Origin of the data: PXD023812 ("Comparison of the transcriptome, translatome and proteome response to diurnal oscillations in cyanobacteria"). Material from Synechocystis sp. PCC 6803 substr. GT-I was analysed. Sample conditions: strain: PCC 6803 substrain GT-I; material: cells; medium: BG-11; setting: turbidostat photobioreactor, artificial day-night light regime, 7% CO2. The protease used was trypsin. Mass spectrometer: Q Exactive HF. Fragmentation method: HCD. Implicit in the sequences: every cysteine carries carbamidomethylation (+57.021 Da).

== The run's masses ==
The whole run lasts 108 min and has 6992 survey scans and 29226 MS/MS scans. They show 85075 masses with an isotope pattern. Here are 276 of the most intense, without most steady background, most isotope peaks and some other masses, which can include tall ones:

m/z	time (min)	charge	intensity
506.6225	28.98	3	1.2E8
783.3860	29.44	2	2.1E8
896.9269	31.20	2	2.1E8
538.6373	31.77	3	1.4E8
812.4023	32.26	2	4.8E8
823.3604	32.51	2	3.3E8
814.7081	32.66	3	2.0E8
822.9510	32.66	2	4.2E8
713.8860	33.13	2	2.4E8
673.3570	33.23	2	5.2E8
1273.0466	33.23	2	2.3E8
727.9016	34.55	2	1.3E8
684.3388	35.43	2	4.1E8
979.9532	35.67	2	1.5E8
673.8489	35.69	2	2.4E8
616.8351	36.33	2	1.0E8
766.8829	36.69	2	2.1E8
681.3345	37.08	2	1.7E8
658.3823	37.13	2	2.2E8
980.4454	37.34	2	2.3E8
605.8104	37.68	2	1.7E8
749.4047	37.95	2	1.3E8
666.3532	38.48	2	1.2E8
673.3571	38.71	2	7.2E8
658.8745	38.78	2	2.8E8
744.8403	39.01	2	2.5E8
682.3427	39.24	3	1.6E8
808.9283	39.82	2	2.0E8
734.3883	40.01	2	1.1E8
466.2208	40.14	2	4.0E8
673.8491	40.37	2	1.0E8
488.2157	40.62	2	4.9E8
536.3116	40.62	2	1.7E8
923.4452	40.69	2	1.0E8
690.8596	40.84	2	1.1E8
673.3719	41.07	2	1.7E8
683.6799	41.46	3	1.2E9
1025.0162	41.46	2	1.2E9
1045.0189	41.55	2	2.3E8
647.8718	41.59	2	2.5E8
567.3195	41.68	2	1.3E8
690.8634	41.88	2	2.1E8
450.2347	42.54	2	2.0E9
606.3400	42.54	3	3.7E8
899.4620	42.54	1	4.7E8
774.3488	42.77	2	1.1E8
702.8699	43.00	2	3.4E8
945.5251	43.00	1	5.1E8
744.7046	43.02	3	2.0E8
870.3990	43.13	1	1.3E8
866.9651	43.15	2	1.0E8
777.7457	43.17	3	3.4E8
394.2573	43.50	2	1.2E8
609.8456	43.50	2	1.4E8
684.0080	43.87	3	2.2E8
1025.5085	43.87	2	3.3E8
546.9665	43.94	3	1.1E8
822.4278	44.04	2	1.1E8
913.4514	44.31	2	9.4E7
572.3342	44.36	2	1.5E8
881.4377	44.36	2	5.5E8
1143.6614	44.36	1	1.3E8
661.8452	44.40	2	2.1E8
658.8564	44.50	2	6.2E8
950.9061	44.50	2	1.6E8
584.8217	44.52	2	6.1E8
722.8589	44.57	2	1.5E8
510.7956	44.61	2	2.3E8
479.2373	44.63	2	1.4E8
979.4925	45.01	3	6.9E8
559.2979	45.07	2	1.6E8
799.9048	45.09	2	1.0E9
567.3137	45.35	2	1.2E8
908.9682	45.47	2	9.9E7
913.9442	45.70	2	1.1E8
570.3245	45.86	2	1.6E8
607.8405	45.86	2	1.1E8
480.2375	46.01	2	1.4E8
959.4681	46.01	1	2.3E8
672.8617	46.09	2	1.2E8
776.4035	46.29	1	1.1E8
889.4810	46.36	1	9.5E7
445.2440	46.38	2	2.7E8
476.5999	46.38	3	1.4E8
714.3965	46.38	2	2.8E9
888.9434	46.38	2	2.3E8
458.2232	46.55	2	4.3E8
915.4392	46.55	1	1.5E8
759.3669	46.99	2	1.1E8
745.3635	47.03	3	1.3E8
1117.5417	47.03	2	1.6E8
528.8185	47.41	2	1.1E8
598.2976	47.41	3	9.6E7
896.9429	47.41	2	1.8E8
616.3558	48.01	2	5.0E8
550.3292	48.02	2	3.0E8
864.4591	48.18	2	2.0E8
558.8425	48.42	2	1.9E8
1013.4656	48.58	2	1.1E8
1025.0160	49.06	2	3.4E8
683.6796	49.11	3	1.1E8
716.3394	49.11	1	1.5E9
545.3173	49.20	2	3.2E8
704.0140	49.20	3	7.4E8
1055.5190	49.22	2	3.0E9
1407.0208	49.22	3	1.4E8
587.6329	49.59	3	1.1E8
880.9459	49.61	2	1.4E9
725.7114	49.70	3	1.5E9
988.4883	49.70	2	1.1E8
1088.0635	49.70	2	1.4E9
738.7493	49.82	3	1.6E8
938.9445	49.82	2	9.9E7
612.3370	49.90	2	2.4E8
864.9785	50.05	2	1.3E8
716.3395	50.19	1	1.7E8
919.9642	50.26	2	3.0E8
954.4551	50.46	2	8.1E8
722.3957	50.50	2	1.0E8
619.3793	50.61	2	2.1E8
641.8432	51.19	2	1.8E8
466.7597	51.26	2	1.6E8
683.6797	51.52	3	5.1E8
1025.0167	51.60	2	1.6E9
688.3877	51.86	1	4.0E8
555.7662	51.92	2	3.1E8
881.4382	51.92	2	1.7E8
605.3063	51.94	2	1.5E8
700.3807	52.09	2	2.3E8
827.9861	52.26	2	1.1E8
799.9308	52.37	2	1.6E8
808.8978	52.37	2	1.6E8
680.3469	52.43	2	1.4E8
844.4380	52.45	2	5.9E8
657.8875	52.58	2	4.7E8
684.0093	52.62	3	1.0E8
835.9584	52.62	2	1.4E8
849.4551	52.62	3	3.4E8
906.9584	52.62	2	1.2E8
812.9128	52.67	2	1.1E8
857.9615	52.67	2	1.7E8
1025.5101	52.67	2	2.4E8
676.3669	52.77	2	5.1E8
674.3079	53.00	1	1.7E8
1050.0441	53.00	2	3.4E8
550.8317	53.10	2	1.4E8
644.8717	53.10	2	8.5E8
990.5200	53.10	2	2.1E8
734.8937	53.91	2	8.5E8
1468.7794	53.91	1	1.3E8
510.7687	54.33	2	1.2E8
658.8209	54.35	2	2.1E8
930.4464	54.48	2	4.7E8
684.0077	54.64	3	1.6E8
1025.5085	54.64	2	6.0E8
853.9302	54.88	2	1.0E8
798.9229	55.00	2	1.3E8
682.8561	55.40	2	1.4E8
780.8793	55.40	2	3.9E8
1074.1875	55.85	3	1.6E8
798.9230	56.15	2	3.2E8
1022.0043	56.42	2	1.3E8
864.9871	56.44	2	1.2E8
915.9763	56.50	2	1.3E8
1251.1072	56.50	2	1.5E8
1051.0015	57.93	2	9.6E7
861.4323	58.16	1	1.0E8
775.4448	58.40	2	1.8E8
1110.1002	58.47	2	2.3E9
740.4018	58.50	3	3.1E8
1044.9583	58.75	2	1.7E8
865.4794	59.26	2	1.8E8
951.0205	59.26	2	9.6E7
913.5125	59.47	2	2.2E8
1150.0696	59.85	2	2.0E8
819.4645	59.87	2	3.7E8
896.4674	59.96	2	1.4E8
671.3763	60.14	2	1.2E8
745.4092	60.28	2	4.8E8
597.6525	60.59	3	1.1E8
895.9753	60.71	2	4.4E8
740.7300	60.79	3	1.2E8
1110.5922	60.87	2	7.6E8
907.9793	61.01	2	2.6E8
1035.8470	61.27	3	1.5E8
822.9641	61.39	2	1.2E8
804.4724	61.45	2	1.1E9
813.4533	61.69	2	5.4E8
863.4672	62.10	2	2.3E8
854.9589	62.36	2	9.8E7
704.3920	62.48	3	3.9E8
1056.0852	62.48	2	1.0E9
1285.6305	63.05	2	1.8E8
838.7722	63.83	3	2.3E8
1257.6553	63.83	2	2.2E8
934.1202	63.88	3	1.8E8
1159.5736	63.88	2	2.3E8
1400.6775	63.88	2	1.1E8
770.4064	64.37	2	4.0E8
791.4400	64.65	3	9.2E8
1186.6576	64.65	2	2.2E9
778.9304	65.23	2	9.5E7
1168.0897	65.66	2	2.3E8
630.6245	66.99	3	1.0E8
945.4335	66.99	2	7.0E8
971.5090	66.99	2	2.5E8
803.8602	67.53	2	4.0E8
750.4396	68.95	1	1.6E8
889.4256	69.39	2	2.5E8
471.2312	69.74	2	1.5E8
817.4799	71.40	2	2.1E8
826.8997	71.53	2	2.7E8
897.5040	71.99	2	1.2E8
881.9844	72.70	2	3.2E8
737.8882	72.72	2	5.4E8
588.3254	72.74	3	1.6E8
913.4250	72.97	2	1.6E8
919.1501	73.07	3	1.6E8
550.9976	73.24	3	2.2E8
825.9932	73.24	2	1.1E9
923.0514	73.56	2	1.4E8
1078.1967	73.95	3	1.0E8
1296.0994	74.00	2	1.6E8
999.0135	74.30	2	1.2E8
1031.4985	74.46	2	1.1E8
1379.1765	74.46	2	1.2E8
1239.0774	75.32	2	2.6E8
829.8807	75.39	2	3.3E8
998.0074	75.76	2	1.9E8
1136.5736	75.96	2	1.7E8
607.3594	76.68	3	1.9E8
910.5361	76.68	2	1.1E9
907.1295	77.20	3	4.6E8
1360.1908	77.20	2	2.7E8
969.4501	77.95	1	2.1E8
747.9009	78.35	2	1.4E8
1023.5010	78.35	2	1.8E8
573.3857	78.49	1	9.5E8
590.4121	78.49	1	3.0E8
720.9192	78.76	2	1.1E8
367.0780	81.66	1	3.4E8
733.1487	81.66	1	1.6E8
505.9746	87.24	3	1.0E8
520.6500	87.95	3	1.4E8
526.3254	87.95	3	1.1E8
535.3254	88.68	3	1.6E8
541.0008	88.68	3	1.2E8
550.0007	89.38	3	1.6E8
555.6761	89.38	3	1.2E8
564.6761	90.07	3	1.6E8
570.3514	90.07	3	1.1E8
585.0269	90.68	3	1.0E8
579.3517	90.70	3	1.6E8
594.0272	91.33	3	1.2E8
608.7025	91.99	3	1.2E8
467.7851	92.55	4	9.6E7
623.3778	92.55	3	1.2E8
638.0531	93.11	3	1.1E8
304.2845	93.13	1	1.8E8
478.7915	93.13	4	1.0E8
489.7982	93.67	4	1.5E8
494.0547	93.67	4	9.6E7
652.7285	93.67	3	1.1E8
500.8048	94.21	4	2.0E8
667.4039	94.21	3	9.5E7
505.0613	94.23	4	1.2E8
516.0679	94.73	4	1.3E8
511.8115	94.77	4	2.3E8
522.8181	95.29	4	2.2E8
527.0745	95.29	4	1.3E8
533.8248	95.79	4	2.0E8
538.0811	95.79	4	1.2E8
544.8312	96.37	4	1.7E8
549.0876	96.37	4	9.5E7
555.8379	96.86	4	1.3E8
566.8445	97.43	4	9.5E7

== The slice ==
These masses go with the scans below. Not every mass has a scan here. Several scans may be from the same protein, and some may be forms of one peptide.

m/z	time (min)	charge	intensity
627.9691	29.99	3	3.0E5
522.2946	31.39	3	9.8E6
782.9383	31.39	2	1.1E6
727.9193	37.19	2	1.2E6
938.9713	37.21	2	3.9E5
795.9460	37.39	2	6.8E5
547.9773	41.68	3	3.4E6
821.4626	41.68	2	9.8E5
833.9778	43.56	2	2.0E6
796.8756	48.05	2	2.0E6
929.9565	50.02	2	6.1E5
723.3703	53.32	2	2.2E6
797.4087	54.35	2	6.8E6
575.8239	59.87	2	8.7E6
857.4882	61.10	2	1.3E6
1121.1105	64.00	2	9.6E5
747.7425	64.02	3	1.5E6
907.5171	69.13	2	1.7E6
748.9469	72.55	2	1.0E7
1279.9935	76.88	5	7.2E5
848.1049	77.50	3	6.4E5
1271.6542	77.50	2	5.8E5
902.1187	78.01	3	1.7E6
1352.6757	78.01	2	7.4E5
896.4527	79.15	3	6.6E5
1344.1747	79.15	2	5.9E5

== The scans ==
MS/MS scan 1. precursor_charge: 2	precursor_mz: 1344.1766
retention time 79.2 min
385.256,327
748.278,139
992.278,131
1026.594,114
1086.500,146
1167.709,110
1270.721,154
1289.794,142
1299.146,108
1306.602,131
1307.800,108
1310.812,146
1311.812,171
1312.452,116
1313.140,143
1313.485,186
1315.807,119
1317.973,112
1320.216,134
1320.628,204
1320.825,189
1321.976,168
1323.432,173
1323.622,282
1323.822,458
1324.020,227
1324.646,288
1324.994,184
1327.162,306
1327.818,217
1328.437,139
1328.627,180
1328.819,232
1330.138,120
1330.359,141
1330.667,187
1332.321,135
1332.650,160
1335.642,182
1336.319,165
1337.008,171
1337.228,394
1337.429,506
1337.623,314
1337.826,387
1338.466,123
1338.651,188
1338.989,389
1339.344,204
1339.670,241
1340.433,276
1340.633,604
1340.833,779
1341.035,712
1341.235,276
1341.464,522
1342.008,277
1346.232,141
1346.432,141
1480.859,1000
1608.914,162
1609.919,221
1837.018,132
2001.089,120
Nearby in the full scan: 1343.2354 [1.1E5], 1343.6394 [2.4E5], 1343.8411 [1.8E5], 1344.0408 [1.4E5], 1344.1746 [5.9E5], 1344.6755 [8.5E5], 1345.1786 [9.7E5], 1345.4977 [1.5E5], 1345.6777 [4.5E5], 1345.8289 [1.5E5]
Labelled peaks:
y3	385.26
y9	1026.59
y11	1270.72
y13	1480.86
y14	1608.91
y14 M+1	1609.92
y16	1837.02
Shortlist:
1) MSPDAGEYDLQPILMQLESAIPLR - 90%
From: Sll5033 protein (sll5033, Q6ZEU7)

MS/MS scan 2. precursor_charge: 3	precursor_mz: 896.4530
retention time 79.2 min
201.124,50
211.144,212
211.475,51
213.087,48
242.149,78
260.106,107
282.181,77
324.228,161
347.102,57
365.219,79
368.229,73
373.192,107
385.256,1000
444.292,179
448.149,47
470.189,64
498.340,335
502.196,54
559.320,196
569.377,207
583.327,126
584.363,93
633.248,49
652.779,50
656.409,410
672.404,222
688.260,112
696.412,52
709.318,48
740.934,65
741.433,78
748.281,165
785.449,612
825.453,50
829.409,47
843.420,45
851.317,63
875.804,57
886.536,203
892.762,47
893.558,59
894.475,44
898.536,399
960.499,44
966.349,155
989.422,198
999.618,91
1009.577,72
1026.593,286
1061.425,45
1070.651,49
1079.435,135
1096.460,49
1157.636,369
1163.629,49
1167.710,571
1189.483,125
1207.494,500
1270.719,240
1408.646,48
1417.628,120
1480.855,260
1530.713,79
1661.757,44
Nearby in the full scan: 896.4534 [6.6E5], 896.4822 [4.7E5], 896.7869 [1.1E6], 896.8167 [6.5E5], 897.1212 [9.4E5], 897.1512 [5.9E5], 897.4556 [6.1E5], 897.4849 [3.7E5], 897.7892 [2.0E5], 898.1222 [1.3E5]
The same neutral mass as scan 1, at another charge and at about the same time. Shared peaks include scan 1's y3, y9, y11 and y13.
Labelled peaks:
internal-PI	211.14
internal-PD	213.09
internal-LQ	242.15
internal-MQ	260.11
internal-AIP	282.18
internal-PIL	324.23
y3-NH3	368.23
internal-LMQ	373.19
y3	385.26
internal-PDAGE	470.19
y4	498.34
b5	502.20
y5	569.38
internal-PILMQ	583.33
internal-PDAGEY	633.25
y6	656.41
b7	688.26
internal-PILMQL	696.41
y13^2	740.93
y13^2 M+1	741.43
y7	785.45
b8	851.32
y8	898.54
b9	966.35
y9	1026.59
b10-H2O	1061.43
b10	1079.44
y10	1157.64
b11-H2O	1189.48
b11	1207.49
y11	1270.72
b13	1417.63
y13	1480.86
b14	1530.71
b15	1661.76
Shortlist:
1) MSPDAGEYDLQPILMQLESAIPLR - 99%
From: Sll5033 protein (sll5033, Q6ZEU7)

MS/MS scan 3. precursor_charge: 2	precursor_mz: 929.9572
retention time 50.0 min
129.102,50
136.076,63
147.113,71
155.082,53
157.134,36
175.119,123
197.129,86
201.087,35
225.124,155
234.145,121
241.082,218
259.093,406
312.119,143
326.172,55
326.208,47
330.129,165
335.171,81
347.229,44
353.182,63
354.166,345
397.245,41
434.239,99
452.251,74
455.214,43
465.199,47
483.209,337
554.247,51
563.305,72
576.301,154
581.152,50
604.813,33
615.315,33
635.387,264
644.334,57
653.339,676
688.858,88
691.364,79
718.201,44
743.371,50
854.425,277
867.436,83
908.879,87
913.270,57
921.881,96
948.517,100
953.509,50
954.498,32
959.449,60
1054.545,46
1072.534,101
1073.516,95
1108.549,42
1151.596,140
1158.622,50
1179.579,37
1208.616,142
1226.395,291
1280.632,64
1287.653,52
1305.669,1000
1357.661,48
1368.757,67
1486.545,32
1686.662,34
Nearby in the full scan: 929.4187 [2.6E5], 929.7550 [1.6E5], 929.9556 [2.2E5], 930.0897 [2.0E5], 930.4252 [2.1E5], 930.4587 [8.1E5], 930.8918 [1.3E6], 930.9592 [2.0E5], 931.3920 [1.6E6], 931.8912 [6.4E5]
Labelled peaks:
y1-H2O	129.10
imm(Y)	136.08
y1	147.11
internal-PG	155.08
a2	197.13
internal-EA	201.09
b2	225.12
y2	234.15
internal-EE-H2O	241.08
internal-EE	259.09
internal-EEA-H2O	312.12
a3	326.17
internal-EEA	330.13
y3	347.23
internal-PGPT	353.18
b3	354.17
internal-PGPTV	452.25
a4	455.21
b4-H2O	465.20
b4	483.21
b5	554.25
y5	563.31
y10^2	576.30
y11^2	604.81
internal-PGPTVY	615.32
y12-H2O^2	644.33
y12^2	653.34
y13^2	688.86
y6	691.36
y7	854.43
y9	1054.55
y10	1151.60
y11	1208.62
y12-H2O	1287.65
y12	1305.67
Shortlist:
1) [-17.0265]-QLEEAPGPTVYQSEISK - 99%
From: Sll5033 protein (sll5033, Q6ZEU7)

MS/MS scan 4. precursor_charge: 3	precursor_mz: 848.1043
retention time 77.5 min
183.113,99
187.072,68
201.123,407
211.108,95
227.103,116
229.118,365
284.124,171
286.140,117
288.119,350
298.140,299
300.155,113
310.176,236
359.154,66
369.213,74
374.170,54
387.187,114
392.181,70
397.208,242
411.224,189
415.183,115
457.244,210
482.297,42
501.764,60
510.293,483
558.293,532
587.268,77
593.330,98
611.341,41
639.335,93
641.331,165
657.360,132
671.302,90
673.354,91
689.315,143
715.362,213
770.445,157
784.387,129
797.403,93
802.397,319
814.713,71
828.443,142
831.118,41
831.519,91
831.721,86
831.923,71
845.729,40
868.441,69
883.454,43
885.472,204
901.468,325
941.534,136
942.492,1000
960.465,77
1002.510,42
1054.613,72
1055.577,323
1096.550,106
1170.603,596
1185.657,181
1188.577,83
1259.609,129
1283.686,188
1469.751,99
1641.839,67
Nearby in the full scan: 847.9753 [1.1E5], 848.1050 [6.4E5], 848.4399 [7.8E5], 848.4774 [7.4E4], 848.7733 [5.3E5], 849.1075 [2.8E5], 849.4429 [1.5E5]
Labelled peaks:
internal-AD	187.07
a2	201.12
b2-H2O	211.11
internal-PE	227.10
b2	229.12
internal-DIG	286.14
internal-TAD	288.12
internal-PEA	298.14
internal-DAL	300.16
y2	310.18
internal-TADA	359.15
b3-H2O	374.17
internal-VTAD	387.19
b3	392.18
internal-PEAL	411.22
internal-DALD	415.18
y3	457.24
internal-PEALV	510.29
y4	558.29
internal-PEALVT	611.34
y5	657.36
b6-H2O	671.30
b6	689.32
y6	770.45
b7-H2O	784.39
b7	802.40
y7-NH3	868.44
b8-H2O	883.45
y7	885.47
b8	901.47
y8	942.49
b9	1002.51
y9	1055.58
y10	1170.60
b11	1188.58
b12	1259.61
y11	1283.69
y13	1469.75
y15	1641.84
Shortlist:
1) EVYPEALVTADALDIGDLVTFYK - 99%
From: Arginine--tRNA ligase (argS, Q55486)

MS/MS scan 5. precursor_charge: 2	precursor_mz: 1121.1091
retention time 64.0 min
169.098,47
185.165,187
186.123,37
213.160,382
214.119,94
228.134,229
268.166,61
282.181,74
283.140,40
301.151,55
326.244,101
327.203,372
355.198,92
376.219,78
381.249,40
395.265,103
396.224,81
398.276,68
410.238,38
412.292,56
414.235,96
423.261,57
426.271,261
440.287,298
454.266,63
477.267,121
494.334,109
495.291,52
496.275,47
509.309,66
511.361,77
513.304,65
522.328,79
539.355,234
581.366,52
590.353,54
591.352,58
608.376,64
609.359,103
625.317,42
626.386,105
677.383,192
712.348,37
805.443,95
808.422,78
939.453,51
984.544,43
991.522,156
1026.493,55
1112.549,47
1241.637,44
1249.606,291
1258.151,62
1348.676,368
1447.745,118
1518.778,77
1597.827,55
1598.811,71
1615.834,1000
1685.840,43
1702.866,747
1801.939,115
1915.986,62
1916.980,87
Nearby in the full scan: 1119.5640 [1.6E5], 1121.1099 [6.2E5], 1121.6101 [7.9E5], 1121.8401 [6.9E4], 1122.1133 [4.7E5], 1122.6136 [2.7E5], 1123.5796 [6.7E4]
Labelled peaks:
internal-PA	169.10
a2	185.17
internal-NV-CO	186.12
b2	213.16
internal-NV	214.12
internal-LN	228.13
internal-PAV	268.17
internal-NVS-H2O	283.14
internal-NVS	301.15
b3	326.24
internal-VLN	327.20
internal-VSPA	355.20
y3	376.22
a4	412.29
internal-LNVS	414.24
b4-NH3	423.26
internal-VLNV	426.27
b4	440.29
y4	477.27
internal-PAVVE	496.28
a5	511.36
b5-NH3	522.33
b5	539.36
y5	590.35
b6-H2O	608.38
b6-NH3	609.36
internal-PAVVEE	625.32
b6	626.39
y6	677.38
y7	805.44
y14^2	808.42
y8	991.52
y10	1249.61
y11	1348.68
y12	1447.75
y13	1518.78
y14-H2O	1597.83
y14-NH3	1598.81
y14	1615.83
y15-NH3	1685.84
y15	1702.87
y16	1801.94
y17	1915.99
y17 M+1	1916.98
Shortlist:
1) IVLNVSPAVVEEWQSLTTQK - 99%
From: Sll5033 protein (sll5033, Q6ZEU7)

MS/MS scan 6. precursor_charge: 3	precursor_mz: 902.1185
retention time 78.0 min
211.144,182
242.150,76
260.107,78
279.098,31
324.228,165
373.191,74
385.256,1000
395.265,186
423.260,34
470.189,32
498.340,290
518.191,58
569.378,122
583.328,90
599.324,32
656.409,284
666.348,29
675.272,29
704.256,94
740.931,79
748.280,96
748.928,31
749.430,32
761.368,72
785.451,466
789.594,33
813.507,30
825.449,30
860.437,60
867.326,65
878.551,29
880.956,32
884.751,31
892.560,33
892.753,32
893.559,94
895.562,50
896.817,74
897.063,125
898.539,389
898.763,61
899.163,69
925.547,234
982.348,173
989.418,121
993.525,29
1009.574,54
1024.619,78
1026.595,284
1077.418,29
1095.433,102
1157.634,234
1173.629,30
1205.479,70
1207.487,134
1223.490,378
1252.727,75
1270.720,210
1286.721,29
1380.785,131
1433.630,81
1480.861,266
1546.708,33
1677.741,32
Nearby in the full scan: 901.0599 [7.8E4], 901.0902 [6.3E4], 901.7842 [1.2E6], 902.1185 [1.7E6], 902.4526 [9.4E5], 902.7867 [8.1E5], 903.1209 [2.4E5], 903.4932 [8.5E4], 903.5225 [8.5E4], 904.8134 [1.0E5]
Labelled peaks:
internal-PI	211.14
internal-LQ	242.15
internal-MQ	260.11
internal-YD	279.10
internal-PIL	324.23
internal-LMQ	373.19
y3	385.26
internal-AIPL	395.27
internal-PDAGE	470.19
y4	498.34
b5	518.19
y5	569.38
internal-PILMQ	583.33
y6	656.41
b7	704.26
y13^2	740.93
y7	785.45
b8	867.33
y8	898.54
b9	982.35
y9-NH3	1009.57
y9	1026.60
b10-H2O	1077.42
b10	1095.43
y10	1157.63
b11-H2O	1205.48
b11	1223.49
y11	1270.72
b13	1433.63
y13	1480.86
b14	1546.71
b15	1677.74
Shortlist:
1) M[+15.9949]SPDAGEYDLQPILMQLESAIPLR isolated at M+1 - 98%
From: Sll5033 protein (sll5033, Q6ZEU7)

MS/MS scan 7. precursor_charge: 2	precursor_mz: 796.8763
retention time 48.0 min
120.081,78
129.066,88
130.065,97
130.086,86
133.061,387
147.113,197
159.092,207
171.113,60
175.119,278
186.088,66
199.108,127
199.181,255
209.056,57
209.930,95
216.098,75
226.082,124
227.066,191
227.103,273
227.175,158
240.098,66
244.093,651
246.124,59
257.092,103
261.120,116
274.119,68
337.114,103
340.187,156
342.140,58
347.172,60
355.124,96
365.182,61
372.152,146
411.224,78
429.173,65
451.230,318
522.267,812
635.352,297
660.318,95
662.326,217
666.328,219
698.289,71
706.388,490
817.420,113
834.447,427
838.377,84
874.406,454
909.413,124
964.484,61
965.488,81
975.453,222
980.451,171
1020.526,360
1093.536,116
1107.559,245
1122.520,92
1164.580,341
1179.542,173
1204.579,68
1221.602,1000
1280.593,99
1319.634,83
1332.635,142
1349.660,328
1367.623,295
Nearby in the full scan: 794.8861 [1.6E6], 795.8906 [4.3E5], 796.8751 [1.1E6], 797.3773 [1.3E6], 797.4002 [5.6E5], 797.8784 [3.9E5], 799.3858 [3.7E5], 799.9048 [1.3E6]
Labelled peaks:
imm(F)	120.08
imm(W)	159.09
y1	175.12
internal-QG	186.09
a2	216.10
b2-H2O	226.08
b2-NH3	227.07
b2	244.09
internal-SW-CO	246.12
internal-SW	274.12
b3-NH3	355.12
b3	372.15
b4	429.17
y3	451.23
y4	522.27
y5	635.35
y12-H2O^2	666.33
y6	706.39
y7-NH3	817.42
y7	834.45
y8	1020.53
y9	1107.56
y10	1164.58
y11-NH3	1204.58
y11	1221.60
y12-NH3	1332.64
y12	1349.66
Shortlist:
1) DQQGGSWQAIAFER - 99%
From: Sll5033 protein (sll5033, Q6ZEU7)

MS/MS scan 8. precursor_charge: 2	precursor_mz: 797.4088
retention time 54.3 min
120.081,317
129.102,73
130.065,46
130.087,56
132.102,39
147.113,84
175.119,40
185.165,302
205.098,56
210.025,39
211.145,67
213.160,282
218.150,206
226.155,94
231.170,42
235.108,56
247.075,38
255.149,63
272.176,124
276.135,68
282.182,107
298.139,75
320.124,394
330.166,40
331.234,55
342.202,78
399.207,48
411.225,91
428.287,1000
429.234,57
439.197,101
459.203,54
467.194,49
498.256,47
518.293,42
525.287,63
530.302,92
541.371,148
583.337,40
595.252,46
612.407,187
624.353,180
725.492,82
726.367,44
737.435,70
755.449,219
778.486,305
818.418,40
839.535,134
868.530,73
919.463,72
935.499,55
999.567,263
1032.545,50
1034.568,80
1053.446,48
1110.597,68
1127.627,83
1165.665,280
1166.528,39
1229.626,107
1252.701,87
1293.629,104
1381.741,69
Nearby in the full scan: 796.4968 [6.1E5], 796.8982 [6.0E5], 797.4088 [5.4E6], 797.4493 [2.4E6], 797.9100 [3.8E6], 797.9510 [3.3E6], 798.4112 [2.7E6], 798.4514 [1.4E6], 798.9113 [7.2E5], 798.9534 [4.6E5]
Labelled peaks:
imm(F)	120.08
y1-H2O	129.10
y1-NH3	130.09
y1	147.11
b2	205.10
internal-LP	211.15
y2	218.15
internal-FQ	276.14
internal-ALP	282.18
b3	320.12
y3	331.23
y4	428.29
a4	439.20
internal-CNIA	459.20
b4	467.19
y5	541.37
b5	595.25
y6	612.41
y7	725.49
y8	839.54
y9	999.57
b9	1053.45
y10-NH3	1110.60
y10	1127.63
b10	1166.53
Shortlist:
1) FGDFQCNIALPLAK - 99%
From: Arginine--tRNA ligase (argS, Q55486)
Another precursor seems to contribute: VLESPAELPKPMAVI [z=2] - y1 132.10, b2 213.16, y2 231.17, b3 342.20, b4 429.23, y5 530.30, b7 726.37, y7 755.45, y8 868.53, y11 1165.67, y12 1252.70, y13 1381.74

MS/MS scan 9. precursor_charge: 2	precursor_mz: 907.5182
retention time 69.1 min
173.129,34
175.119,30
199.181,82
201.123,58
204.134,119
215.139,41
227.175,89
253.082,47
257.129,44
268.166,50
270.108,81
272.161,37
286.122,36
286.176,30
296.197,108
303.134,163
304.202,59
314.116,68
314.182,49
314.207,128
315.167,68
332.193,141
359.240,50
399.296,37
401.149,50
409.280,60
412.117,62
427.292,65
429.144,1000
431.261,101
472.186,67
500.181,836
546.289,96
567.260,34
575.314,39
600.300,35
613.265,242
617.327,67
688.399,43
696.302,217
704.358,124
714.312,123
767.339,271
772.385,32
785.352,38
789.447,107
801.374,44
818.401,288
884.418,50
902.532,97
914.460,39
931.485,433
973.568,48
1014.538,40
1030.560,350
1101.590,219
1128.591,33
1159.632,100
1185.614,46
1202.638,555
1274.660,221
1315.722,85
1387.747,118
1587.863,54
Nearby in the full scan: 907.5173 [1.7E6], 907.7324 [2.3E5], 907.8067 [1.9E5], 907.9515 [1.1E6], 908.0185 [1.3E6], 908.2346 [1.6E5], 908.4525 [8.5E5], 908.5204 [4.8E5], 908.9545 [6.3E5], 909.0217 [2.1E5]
Labelled peaks:
y1	175.12
a2	199.18
b2	227.18
b3-H2O	296.20
b3	314.21
y3	359.24
a4	399.30
b4-H2O	409.28
b4	427.29
y5	575.31
y6	688.40
y7	789.45
y8	902.53
y9	973.57
y11	1159.63
y12	1274.66
y13	1387.75
y15	1587.86
Shortlist:
1) ILSLLDEGALTLTDAIR - 99%
From: Slr1537 protein (slr1537, P73422)

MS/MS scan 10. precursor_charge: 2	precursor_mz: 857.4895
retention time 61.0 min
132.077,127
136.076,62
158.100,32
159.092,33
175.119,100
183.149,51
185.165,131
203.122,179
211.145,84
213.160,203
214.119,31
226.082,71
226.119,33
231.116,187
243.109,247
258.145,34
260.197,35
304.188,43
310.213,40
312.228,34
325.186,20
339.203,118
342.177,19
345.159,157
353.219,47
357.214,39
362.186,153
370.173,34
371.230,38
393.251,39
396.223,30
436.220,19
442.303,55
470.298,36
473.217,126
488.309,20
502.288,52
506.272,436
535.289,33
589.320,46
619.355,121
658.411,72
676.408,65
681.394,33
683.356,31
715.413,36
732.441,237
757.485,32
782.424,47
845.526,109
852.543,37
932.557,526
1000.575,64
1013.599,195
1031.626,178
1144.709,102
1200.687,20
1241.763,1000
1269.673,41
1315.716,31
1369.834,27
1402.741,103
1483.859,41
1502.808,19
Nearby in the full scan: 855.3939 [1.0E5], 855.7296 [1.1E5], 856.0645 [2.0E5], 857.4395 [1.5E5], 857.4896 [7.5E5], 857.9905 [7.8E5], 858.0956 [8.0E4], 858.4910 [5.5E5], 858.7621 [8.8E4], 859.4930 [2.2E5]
Labelled peaks:
imm(Y)	136.08
y1	175.12
internal-PL-CO	183.15
a2	203.12
internal-PL	211.15
internal-VN	214.12
internal-QP	226.12
b2	231.12
internal-NQ	243.11
internal-PLV	310.21
internal-QPL	339.20
internal-VNQ	342.18
b3	345.16
b4	473.22
y4	506.27
y5	619.36
y12-H2O^2	676.41
b6	683.36
y6-NH3	715.41
y6	732.44
b7	782.42
y7	845.53
y8	932.56
y9	1031.63
y10	1144.71
y11	1241.76
y13	1483.86
Shortlist:
1) MVNQPLVSIIIPAYR - 99%
From: Slr1537 protein (slr1537, P73422)
Another precursor seems to contribute: VLVSDSIDQVGIDILK [z=2] - b2 213.16, y2 260.20, b3 312.23, y4 488.31, y6 658.41, y7 757.49, y9 1000.58, y11 1200.69, y12 1315.72, y13 1402.74

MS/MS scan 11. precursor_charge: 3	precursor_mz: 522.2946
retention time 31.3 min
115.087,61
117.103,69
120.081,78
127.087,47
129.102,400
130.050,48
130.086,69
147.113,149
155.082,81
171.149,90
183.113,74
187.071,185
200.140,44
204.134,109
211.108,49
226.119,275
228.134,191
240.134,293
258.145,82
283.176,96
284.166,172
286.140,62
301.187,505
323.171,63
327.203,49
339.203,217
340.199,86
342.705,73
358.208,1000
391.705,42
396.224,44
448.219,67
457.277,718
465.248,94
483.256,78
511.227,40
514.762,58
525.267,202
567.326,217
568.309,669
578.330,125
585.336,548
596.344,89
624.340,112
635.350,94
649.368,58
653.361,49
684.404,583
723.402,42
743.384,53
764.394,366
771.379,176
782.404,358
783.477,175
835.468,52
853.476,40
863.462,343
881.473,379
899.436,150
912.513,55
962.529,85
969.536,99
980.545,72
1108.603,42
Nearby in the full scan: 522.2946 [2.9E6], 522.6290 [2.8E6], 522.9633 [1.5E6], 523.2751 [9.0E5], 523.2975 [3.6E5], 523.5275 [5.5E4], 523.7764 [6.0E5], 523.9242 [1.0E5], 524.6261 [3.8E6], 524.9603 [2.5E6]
Labelled peaks:
internal-GP-CO	127.09
y1-H2O	129.10
y1-NH3	130.09
y1	147.11
internal-GP	155.08
internal-GE	187.07
internal-VQ-CO	200.14
y2	204.13
internal-PQ	226.12
internal-VQ	228.13
b2-H2O	240.13
b2	258.15
y3-H2O	283.18
internal-GEV	286.14
y3	301.19
a3	327.20
internal-PQI	339.20
y4-H2O	340.20
y7^2	342.71
y4	358.21
b7^2	391.71
internal-PQIG	396.22
y5	457.28
b4-H2O	465.25
b4	483.26
internal-PQIGE	525.27
y6-NH3	568.31
b5-H2O	578.33
y6	585.34
b5	596.34
b12-NH3^2	624.34
b6-H2O	635.35
b6	653.36
y7	684.40
b7-H2O	764.39
b7	782.40
y8	783.48
a8	853.48
b8-H2O	863.46
b8	881.47
y9	912.51
b9-H2O	962.53
y10	969.54
b9	980.55
b10	1108.60
Shortlist:
1) EKPQIGEVVQVGPGK - 99%
From: Co-chaperonin GroES (groES, Q05971)

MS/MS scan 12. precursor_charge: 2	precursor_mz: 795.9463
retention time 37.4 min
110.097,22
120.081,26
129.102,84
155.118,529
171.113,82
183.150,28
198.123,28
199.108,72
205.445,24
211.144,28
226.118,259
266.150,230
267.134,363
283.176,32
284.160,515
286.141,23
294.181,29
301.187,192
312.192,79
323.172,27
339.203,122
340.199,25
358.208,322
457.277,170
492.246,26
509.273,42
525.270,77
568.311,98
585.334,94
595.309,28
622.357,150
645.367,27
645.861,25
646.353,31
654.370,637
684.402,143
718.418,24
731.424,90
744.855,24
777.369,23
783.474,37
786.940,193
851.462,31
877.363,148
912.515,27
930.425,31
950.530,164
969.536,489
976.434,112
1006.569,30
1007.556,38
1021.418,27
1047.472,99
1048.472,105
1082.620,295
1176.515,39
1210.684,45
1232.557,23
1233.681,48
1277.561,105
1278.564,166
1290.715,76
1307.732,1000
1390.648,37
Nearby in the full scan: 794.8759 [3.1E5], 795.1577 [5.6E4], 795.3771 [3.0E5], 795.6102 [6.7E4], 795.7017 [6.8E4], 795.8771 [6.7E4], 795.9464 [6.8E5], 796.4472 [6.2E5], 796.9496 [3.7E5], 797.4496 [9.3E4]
Against scan 11, this peptide measures about 26.02 Da heavier. Shared peaks include that scan's y3, y4, y5, y6, y7, y8, y9 and y10. Shifted by that mass: scan 11's b2 to 284.16, b4 to 509.27, b5 to 622.36.
Labelled peaks:
y1-H2O	129.10
internal-IG	171.11
internal-PQ-CO	198.12
internal-PQ	226.12
b2-H2O	266.15
b2-NH3	267.13
y3-H2O	283.18
b2	284.16
internal-GEV	286.14
y3	301.19
internal-PQI	339.20
y4-H2O	340.20
y4	358.21
y5	457.28
b4-NH3	492.25
b4	509.27
internal-PQIGE	525.27
y6-NH3	568.31
y6	585.33
b5	622.36
y13-H2O^2	645.37
b12^2	645.86
y13^2	654.37
y7	684.40
y14^2	718.42
y8	783.47
precursor-H2O^2	786.94
y9	912.52
y10	969.54
y11	1082.62
y12	1210.68
b11	1233.68
b12	1290.72
y13	1307.73
Shortlist:
1) [+26.0157]-EKPQIGEVVQVGPGK - 85%
From: Co-chaperonin GroES (groES, Q05971)

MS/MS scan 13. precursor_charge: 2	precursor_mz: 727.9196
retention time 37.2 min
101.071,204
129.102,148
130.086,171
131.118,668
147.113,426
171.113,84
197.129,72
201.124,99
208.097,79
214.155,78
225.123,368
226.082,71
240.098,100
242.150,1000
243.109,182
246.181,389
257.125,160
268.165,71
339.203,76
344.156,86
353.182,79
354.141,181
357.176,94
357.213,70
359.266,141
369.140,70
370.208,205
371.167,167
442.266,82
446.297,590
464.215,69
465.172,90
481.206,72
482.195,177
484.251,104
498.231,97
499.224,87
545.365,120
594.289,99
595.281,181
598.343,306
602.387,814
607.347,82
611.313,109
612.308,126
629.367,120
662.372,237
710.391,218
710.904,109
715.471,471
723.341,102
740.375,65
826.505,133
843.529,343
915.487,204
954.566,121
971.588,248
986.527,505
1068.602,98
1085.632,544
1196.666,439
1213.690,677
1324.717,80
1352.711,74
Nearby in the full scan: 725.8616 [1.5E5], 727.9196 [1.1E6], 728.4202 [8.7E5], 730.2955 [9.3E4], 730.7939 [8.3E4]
Labelled peaks:
imm(Q)	101.07
y1-H2O	129.10
y1-NH3	130.09
y1	147.11
internal-LG	171.11
internal-SL	201.12
a2	214.16
b2-NH3	225.12
b2	242.15
internal-QN	243.11
y2	246.18
internal-QQ	257.13
b3-NH3	353.18
internal-LGVS	357.21
y3	359.27
b3	370.21
internal-QQN	371.17
y4	446.30
b4	484.25
internal-QQNQ	499.22
y5	545.37
b5-NH3	595.28
y11-H2O^2	598.34
y6	602.39
y11^2	607.35
b5	612.31
y12-H2O^2	662.37
y7	715.47
b6-NH3	723.34
b6	740.38
y8-NH3	826.51
y8	843.53
y9-NH3	954.57
y9	971.59
y10-NH3	1068.60
y10	1085.63
y11-NH3	1196.67
y11	1213.69
y12-NH3	1324.72
Shortlist:
1) LQQNQQLGVSLVK - 99%
From: Arginine--tRNA ligase (argS, Q55486)

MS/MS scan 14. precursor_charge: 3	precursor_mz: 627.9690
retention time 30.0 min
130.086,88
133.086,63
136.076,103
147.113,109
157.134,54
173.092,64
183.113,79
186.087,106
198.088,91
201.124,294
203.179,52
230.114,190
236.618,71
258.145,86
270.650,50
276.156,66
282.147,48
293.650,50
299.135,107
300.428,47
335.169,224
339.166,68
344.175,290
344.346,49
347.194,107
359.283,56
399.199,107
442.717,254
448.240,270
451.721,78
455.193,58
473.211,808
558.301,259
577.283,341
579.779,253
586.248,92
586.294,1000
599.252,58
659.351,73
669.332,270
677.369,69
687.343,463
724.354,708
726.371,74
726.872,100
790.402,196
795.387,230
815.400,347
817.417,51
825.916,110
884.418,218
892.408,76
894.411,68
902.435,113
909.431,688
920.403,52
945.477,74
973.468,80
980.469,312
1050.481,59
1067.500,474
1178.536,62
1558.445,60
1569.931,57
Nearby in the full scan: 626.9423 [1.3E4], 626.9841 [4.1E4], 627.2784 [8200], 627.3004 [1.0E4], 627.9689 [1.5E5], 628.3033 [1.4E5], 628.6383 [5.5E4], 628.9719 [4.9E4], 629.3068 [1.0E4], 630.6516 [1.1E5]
Labelled peaks:
y1-NH3	130.09
y1	147.11
internal-TA	173.09
internal-SI-H2O	183.11
internal-AN	186.09
internal-SI	201.12
internal-TQ	230.11
y2-H2O	258.15
y2	276.16
b5^2	293.65
b6-H2O^2	335.17
b6^2	344.18
y3	347.19
b7-H2O^2	399.20
b8-H2O^2	442.72
y4	448.24
b8^2	451.72
b4	473.21
a5	558.30
y5	577.28
b11^2	579.78
b5	586.29
a6	659.35
b6-H2O	669.33
b6	687.34
y6	724.35
y7	795.39
b7	815.40
b8-H2O	884.42
y8-NH3	892.41
b8	902.44
y8	909.43
a9	945.48
b9	973.47
y9	980.47
y10-NH3	1050.48
y10	1067.50
y11-NH3	1178.54
Shortlist:
1) RDNSITQSANAFETAEK - 99%
From: Slr1537 protein (slr1537, P73422)

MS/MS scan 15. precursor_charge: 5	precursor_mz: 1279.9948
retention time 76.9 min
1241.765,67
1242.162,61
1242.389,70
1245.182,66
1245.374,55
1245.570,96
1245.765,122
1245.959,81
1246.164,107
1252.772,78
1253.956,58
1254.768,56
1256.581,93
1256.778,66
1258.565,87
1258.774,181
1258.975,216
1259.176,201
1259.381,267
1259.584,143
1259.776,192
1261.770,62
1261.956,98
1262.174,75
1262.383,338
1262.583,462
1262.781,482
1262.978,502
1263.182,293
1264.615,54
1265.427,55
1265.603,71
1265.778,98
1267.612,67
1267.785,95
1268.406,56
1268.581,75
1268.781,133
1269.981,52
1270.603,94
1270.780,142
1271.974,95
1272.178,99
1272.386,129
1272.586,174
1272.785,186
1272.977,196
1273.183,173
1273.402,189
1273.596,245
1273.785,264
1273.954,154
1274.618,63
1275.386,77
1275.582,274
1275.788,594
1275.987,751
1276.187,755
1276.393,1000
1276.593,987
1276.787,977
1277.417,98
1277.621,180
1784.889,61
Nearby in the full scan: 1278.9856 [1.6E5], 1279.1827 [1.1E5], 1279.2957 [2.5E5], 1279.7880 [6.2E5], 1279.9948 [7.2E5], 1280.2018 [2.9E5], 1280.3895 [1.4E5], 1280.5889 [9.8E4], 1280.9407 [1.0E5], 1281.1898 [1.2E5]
Labelled peaks: no ion series assigned
Shortlist: none found

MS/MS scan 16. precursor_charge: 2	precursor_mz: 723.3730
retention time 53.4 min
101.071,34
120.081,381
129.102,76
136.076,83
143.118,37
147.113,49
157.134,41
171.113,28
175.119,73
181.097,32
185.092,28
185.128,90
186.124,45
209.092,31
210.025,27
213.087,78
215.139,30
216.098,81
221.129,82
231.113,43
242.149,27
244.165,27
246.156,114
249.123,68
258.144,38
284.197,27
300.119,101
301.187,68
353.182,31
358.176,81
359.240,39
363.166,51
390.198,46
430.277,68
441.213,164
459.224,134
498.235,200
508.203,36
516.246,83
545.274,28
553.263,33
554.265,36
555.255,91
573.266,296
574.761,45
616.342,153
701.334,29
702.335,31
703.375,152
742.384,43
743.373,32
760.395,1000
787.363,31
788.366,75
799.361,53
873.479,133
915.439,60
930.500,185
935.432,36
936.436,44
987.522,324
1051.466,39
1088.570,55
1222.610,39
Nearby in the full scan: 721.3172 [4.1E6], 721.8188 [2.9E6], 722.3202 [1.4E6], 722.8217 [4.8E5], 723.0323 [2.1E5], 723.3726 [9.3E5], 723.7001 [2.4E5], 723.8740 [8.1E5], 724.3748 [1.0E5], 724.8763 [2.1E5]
Labelled peaks:
imm(Q)	101.07
imm(F)	120.08
internal-GI-CO	143.12
internal-AI-CO	157.13
internal-GI	171.11
y1	175.12
internal-AI	185.13
internal-TGG	216.10
internal-FT-CO	221.13
internal-FT-H2O	231.11
y2	246.16
internal-FT	249.12
internal-IGS	258.14
b3	358.18
y3	359.24
internal-FTGG	363.17
y4	430.28
b4-H2O	441.21
b4	459.22
b5-H2O	498.24
b5	516.25
a6	545.27
b6-H2O	555.26
b6	573.27
y6	616.34
y7	703.38
y8-H2O	742.38
b8	743.37
y8	760.40
y9	873.48
y10	930.50
y11	987.52
y12	1088.57
Shortlist:
1) [-17.0265]-QVFTGGIGSGEAIAR - 99%
From: Slr1537 protein (slr1537, P73422)

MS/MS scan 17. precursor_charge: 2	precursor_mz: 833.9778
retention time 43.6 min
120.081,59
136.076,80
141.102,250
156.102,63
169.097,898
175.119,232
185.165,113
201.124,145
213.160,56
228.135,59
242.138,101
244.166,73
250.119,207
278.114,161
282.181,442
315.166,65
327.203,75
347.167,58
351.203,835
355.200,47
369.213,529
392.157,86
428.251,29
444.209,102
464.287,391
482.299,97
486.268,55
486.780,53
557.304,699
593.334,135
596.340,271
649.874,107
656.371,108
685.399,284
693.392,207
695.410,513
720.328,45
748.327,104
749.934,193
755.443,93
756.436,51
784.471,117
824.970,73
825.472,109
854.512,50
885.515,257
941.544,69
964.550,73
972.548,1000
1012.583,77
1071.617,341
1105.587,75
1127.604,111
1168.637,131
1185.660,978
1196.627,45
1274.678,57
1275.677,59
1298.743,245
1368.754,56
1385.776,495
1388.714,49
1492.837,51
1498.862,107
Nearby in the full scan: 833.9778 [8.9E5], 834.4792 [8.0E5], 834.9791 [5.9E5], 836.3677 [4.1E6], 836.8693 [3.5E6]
Labelled peaks:
a2	141.10
b2	169.10
y1	175.12
internal-IS	201.12
internal-IN	228.14
b3	282.18
internal-SIN	315.17
internal-INV	327.20
y3	347.17
b4-H2O	351.20
b4	369.21
internal-ISIN	428.25
b5-H2O	464.29
b5	482.30
y9^2	486.78
y5	557.30
y11^2	593.33
b6	596.34
y12^2	649.87
y6	685.40
y13^2	693.39
b7	695.41
y14^2	749.93
y7	784.47
precursor-H2O^2	824.97
precursor-NH3^2	825.47
y8	885.52
b10-H2O	964.55
y9	972.55
y10	1071.62
y11-NH3	1168.64
y11	1185.66
y12	1298.74
y13-NH3	1368.75
y13	1385.78
b15	1492.84
y14	1498.86
Shortlist:
1) [+26.0157]-AAISINVSTVKPLGDR - 90%
From: Co-chaperonin GroES (groES, Q05971)

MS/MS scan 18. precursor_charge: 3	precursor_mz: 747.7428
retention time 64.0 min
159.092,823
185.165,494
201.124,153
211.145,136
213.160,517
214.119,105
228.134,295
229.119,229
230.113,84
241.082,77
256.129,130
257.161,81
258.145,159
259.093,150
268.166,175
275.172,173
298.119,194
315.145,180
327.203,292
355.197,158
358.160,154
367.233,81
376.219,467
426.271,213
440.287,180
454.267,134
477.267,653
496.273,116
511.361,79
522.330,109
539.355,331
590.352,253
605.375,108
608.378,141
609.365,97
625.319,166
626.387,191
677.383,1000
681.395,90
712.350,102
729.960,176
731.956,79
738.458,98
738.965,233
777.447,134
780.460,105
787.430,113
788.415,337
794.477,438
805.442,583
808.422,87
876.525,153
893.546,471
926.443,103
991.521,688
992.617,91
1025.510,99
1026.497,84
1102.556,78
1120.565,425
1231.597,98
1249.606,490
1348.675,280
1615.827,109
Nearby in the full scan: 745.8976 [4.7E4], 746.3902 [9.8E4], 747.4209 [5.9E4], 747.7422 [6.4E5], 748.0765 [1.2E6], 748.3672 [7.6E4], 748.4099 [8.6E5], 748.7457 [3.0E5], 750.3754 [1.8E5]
Same neutral mass as scan 5, at another charge and at about the same time. Shared peaks include that scan's y5, y6, y7, y8, y10, y11, y14 and y14^2.
Labelled peaks:
imm(W)	159.09
a2	185.17
internal-SL	201.12
b2	213.16
internal-NV	214.12
internal-LN	228.13
internal-VE	229.12
internal-TQ	230.11
internal-EE-H2O	241.08
internal-SPA	256.13
y2-H2O	257.16
y2-NH3	258.15
internal-EE	259.09
internal-PAV	268.17
y2	275.17
internal-WQ	315.15
internal-VLN	327.20
internal-VSPA	355.20
internal-VEE	358.16
internal-PAVV	367.23
y3	376.22
internal-VLNV	426.27
b4	440.29
y4	477.27
internal-PAVVE	496.27
a5	511.36
b5-NH3	522.33
b5	539.36
y5	590.35
b6-H2O	608.38
b6-NH3	609.37
internal-PAVVEE	625.32
b6	626.39
y6	677.38
b8-NH3	777.45
y7-H2O	787.43
y7-NH3	788.42
b8	794.48
y7	805.44
y14^2	808.42
b9-NH3	876.53
b9	893.55
y8	991.52
b10	992.62
y9-H2O	1102.56
y9	1120.57
y10-H2O	1231.60
y10	1249.61
y11	1348.68
y14	1615.83
Shortlist:
1) IVLNVSPAVVEEWQSLTTQK - 99%
From: Sll5033 protein (sll5033, Q6ZEU7)

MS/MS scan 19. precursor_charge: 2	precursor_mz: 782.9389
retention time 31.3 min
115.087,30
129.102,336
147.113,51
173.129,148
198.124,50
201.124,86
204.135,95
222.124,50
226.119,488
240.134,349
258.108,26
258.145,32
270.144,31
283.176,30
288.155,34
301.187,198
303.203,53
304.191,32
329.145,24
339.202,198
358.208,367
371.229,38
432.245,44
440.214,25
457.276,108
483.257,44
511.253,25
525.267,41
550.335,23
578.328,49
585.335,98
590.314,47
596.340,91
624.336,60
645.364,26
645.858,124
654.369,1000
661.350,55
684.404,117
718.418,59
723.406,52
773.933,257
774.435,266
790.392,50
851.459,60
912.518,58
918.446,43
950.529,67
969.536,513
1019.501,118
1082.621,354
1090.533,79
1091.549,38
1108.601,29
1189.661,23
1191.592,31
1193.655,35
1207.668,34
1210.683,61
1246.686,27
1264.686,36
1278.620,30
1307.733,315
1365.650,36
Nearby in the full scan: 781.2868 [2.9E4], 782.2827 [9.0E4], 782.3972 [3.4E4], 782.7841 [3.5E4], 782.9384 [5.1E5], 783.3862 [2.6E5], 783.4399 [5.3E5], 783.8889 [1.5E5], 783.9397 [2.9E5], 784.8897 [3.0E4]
Same neutral mass as scan 11, at another charge and at about the same time. Recurring here: scan 11's y2, y3, y4, y5, y6, y7, y9 and y10.
Labelled peaks:
y1-H2O	129.10
y1	147.11
internal-PQ-CO	198.12
y2	204.14
internal-PQ	226.12
b2-H2O	240.13
b2	258.15
y3-H2O	283.18
y3	301.19
internal-PQI	339.20
y4	358.21
y5	457.28
b4	483.26
internal-PQIGE	525.27
b5-H2O	578.33
y6	585.34
b5	596.34
b12-NH3^2	624.34
y13-H2O^2	645.36
y13-NH3^2	645.86
y13^2	654.37
y7	684.40
y14^2	718.42
precursor-H2O^2	773.93
precursor-H2O^2 M+1	774.44
y9	912.52
y10	969.54
y11	1082.62
b10	1108.60
b11-H2O	1189.66
y12-NH3	1193.66
b11	1207.67
y12	1210.68
b12-H2O	1246.69
b12	1264.69
y13	1307.73
Shortlist:
1) EKPQIGEVVQVGPGK - 99%
From: Co-chaperonin GroES (groES, Q05971)
Another precursor seems to contribute: SLSSTATQEASAEVGK [z=2] - b2 201.12, b3 288.16, y3 303.20, y4 432.25, y6 590.31, y7 661.35, y8 790.39, y10 1019.50, y11 1090.53, y12 1191.59, y13 1278.62, y14 1365.65

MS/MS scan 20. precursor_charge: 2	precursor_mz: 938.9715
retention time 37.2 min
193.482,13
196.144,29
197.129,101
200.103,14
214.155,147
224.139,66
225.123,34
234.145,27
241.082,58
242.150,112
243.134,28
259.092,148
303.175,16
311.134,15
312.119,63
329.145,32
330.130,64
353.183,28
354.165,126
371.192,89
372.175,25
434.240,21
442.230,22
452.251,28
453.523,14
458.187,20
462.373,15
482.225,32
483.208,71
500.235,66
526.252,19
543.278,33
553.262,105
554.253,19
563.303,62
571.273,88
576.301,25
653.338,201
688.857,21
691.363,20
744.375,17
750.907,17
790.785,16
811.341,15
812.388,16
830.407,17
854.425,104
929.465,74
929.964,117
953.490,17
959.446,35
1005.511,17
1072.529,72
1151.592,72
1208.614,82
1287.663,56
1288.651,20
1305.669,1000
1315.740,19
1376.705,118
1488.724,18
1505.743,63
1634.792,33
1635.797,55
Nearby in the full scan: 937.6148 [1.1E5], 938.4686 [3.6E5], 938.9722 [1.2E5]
Labelled peaks:
a2	214.16
b2-H2O	224.14
b2-NH3	225.12
y2	234.15
internal-EE-H2O	241.08
b2	242.15
internal-LE	243.13
internal-EE	259.09
internal-EEA-H2O	312.12
internal-EEA	330.13
b3-H2O	353.18
b3-NH3	354.17
b3	371.19
internal-LEE	372.18
internal-PGPTV	452.25
b4-H2O	482.23
b4-NH3	483.21
b4	500.24
a5	543.28
b5-H2O	553.26
y5	563.30
b5	571.27
y10^2	576.30
y12^2	653.34
y13^2	688.86
y6	691.36
y14-H2O^2	744.38
y7	854.43
precursor-H2O^2	929.47
precursor-NH3^2	929.96
y8	953.49
y10	1151.59
y11	1208.61
y12-H2O	1287.66
y12-NH3	1288.65
y12	1305.67
y13	1376.71
y14-NH3	1488.72
y14	1505.74
y15	1634.79
y15 M+1	1635.80
Shortlist:
1) QLEEAPGPTVYQSEISK isolated at M+1 - 99%
From: Sll5033 protein (sll5033, Q6ZEU7)

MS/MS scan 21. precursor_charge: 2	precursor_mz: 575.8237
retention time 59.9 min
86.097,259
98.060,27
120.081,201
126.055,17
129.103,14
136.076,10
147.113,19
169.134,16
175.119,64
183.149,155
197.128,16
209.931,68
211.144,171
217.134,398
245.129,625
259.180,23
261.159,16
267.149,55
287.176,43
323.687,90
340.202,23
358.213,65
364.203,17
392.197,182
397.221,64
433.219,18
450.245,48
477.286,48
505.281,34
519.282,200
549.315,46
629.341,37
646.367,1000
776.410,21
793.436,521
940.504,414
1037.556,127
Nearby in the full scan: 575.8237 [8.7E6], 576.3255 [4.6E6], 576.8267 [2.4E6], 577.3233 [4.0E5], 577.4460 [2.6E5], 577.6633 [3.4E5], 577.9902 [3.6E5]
Labelled peaks:
imm(L/I)	86.10
imm(F)	120.08
internal-PV-CO	169.13
y1	175.12
a2	183.15
internal-PV	197.13
b2	211.14
internal-PF-CO	217.13
internal-PF	245.13
y5^2	323.69
b3-H2O	340.20
b3	358.21
internal-PFF	392.20
y6^2	397.22
y3-NH3	433.22
y3	450.25
a4	477.29
b4	505.28
y8^2	519.28
y4	549.32
y5-NH3	629.34
y5	646.37
y6-NH3	776.41
y6	793.44
y7	940.50
y8	1037.56
Shortlist:
1) IPFFPVFQR - 99%
From: Slr1537 protein (slr1537, P73422)

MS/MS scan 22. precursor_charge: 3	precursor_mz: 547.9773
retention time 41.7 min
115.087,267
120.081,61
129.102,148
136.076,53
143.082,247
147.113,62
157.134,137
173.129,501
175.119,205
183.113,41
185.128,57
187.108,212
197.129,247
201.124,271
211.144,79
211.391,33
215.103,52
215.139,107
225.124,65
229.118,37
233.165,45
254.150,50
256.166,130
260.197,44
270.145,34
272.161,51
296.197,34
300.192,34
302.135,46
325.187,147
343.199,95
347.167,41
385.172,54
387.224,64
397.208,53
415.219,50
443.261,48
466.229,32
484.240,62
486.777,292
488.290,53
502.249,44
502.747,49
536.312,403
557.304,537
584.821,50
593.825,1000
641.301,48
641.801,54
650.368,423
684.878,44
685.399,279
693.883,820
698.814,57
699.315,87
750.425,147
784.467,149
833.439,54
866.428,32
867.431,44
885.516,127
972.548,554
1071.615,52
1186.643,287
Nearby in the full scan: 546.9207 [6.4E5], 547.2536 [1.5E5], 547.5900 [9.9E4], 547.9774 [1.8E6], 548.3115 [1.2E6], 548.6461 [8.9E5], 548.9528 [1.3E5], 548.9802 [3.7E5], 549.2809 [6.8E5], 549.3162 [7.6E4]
Relative to scan 17, the neutral mass is about 25.03 Da lighter. Shared peaks include that scan's y3, y5, y6, y7, y8, y9, y9^2 and y10.
Labelled peaks:
a2	115.09
b2	143.08
internal-AI-CO	157.13
internal-IS-CO	173.13
y1	175.12
internal-IS-H2O	183.11
internal-AI	185.13
internal-VS	187.11
internal-IS	201.12
internal-PL	211.14
internal-N[+0.9840]V	215.10
internal-IN[+0.9840]	229.12
internal-AIS-H2O	254.15
b3	256.17
internal-AIS	272.16
internal-N[+0.9840]VS	302.14
b4-H2O	325.19
b4	343.20
y3	347.17
internal-VSTV	387.22
internal-SIN[+0.9840]V	415.22
y8^2	443.26
y9^2	486.78
y10^2	536.31
y5	557.30
y11-H2O^2	584.82
y11^2	593.83
y12^2	650.37
y13-H2O^2	684.88
y6	685.40
y13^2	693.88
y14^2	750.43
y7	784.47
y8	885.52
y9	972.55
y10	1071.62
y11	1186.64
Shortlist:
1) AAISIN[+0.9840]VSTVKPLGDR - 99%
From: Co-chaperonin GroES (groES, Q05971)

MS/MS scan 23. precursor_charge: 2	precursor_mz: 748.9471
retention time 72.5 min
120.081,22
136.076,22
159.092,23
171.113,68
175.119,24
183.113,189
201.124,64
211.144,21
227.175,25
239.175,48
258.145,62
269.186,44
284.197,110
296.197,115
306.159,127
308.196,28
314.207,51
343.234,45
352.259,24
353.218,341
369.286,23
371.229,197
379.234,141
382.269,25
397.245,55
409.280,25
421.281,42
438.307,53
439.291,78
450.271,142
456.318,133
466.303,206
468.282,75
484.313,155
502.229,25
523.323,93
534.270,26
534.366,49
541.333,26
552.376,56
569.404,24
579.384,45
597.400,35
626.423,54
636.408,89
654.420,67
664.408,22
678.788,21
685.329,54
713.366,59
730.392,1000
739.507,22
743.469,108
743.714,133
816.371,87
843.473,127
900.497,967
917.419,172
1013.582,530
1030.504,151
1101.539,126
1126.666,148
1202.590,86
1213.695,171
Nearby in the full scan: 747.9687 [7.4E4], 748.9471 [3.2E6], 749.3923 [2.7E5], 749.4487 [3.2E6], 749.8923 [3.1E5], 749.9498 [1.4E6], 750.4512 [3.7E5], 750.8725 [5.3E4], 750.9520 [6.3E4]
Labelled peaks:
b2	171.11
internal-LS-H2O	183.11
internal-LS	201.12
internal-IP	211.14
internal-LL	227.18
internal-GLS	258.15
b3	284.20
internal-LSL-H2O	296.20
y2	306.16
internal-LSL	314.21
a4	343.23
b4-H2O	353.22
b4	371.23
a5	456.32
b5-H2O	466.30
b5	484.31
y4	534.27
a6	569.40
b6-H2O	579.38
b6	597.40
a7	626.42
b7-H2O	636.41
b7	654.42
y6-NH3	713.37
y6	730.39
y7	843.47
y8	900.50
y9	1013.58
y10	1126.67
y11	1213.70
Shortlist:
1) LGLSLLGIPVLDRM - 99%
From: Arginine--tRNA ligase (argS, Q55486)

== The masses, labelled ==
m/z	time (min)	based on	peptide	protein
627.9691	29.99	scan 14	RDNSITQSANAFETAEK	Slr1537 protein (P73422)
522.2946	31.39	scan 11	EKPQIGEVVQVGPGK	groES
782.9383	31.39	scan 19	EKPQIGEVVQVGPGK	groES
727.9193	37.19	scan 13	LQQNQQLGVSLVK	argS
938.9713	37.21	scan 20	QLEEAPGPTVYQSEISK isolated at M+1	Sll5033 protein (Q6ZEU7)
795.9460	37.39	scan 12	[+26.0157]-EKPQIGEVVQVGPGK	groES
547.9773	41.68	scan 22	AAISIN[+0.9840]VSTVKPLGDR	groES
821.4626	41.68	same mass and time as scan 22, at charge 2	AAISIN[+0.9840]VSTVKPLGDR	groES
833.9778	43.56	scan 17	[+26.0157]-AAISINVSTVKPLGDR	groES
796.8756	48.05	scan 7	DQQGGSWQAIAFER	Sll5033 protein (Q6ZEU7)
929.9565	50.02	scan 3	[-17.0265]-QLEEAPGPTVYQSEISK	Sll5033 protein (Q6ZEU7)
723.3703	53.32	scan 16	[-17.0265]-QVFTGGIGSGEAIAR	Slr1537 protein (P73422)
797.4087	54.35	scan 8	FGDFQCNIALPLAK	argS
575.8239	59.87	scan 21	IPFFPVFQR	Slr1537 protein (P73422)
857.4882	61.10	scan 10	MVNQPLVSIIIPAYR	Slr1537 protein (P73422)
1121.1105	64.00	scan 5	IVLNVSPAVVEEWQSLTTQK	Sll5033 protein (Q6ZEU7)
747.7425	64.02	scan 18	IVLNVSPAVVEEWQSLTTQK	Sll5033 protein (Q6ZEU7)
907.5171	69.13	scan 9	ILSLLDEGALTLTDAIR	Slr1537 protein (P73422)
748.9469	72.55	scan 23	LGLSLLGIPVLDRM	argS
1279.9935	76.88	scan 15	unassigned	-
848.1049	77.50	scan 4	EVYPEALVTADALDIGDLVTFYK	argS
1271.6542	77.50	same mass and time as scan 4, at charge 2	EVYPEALVTADALDIGDLVTFYK	argS
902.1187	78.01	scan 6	M[+15.9949]SPDAGEYDLQPILMQLESAIPLR isolated at M+1	Sll5033 protein (Q6ZEU7)
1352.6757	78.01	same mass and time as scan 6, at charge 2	M[+15.9949]SPDAGEYDLQPILMQLESAIPLR isolated at M+1	Sll5033 protein (Q6ZEU7)
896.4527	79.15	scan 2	MSPDAGEYDLQPILMQLESAIPLR	Sll5033 protein (Q6ZEU7)
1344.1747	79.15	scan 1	MSPDAGEYDLQPILMQLESAIPLR	Sll5033 protein (Q6ZEU7)

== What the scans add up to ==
- Scans 1, 2, 3, 5, 6, 7, 18 and 20: 4 peptides of Sll5033 protein (sll5033, Q6ZEU7). These scans cover residues 36-52, 59-72, 126-149 and 160-179 of its 179 residues.
- Scans 4, 8, 13 and 23: 4 peptides of Arginine--tRNA ligase (argS, Q55486). These scans cover residues 39-52, 102-114, 179-201 and 571-584 of its 584 residues.
- Scans 9, 10, 14, 16 and 21: 5 peptides of Slr1537 protein (slr1537, P73422). These scans cover residues 1-15, 63-77, 153-161, 203-219 and 224-240 of its 289 residues.
- Scans 11, 12, 17, 19 and 22: 2 peptides of Co-chaperonin GroES (groES, Q05971). These scans cover residues 2-17 and 41-55 of its 103 residues.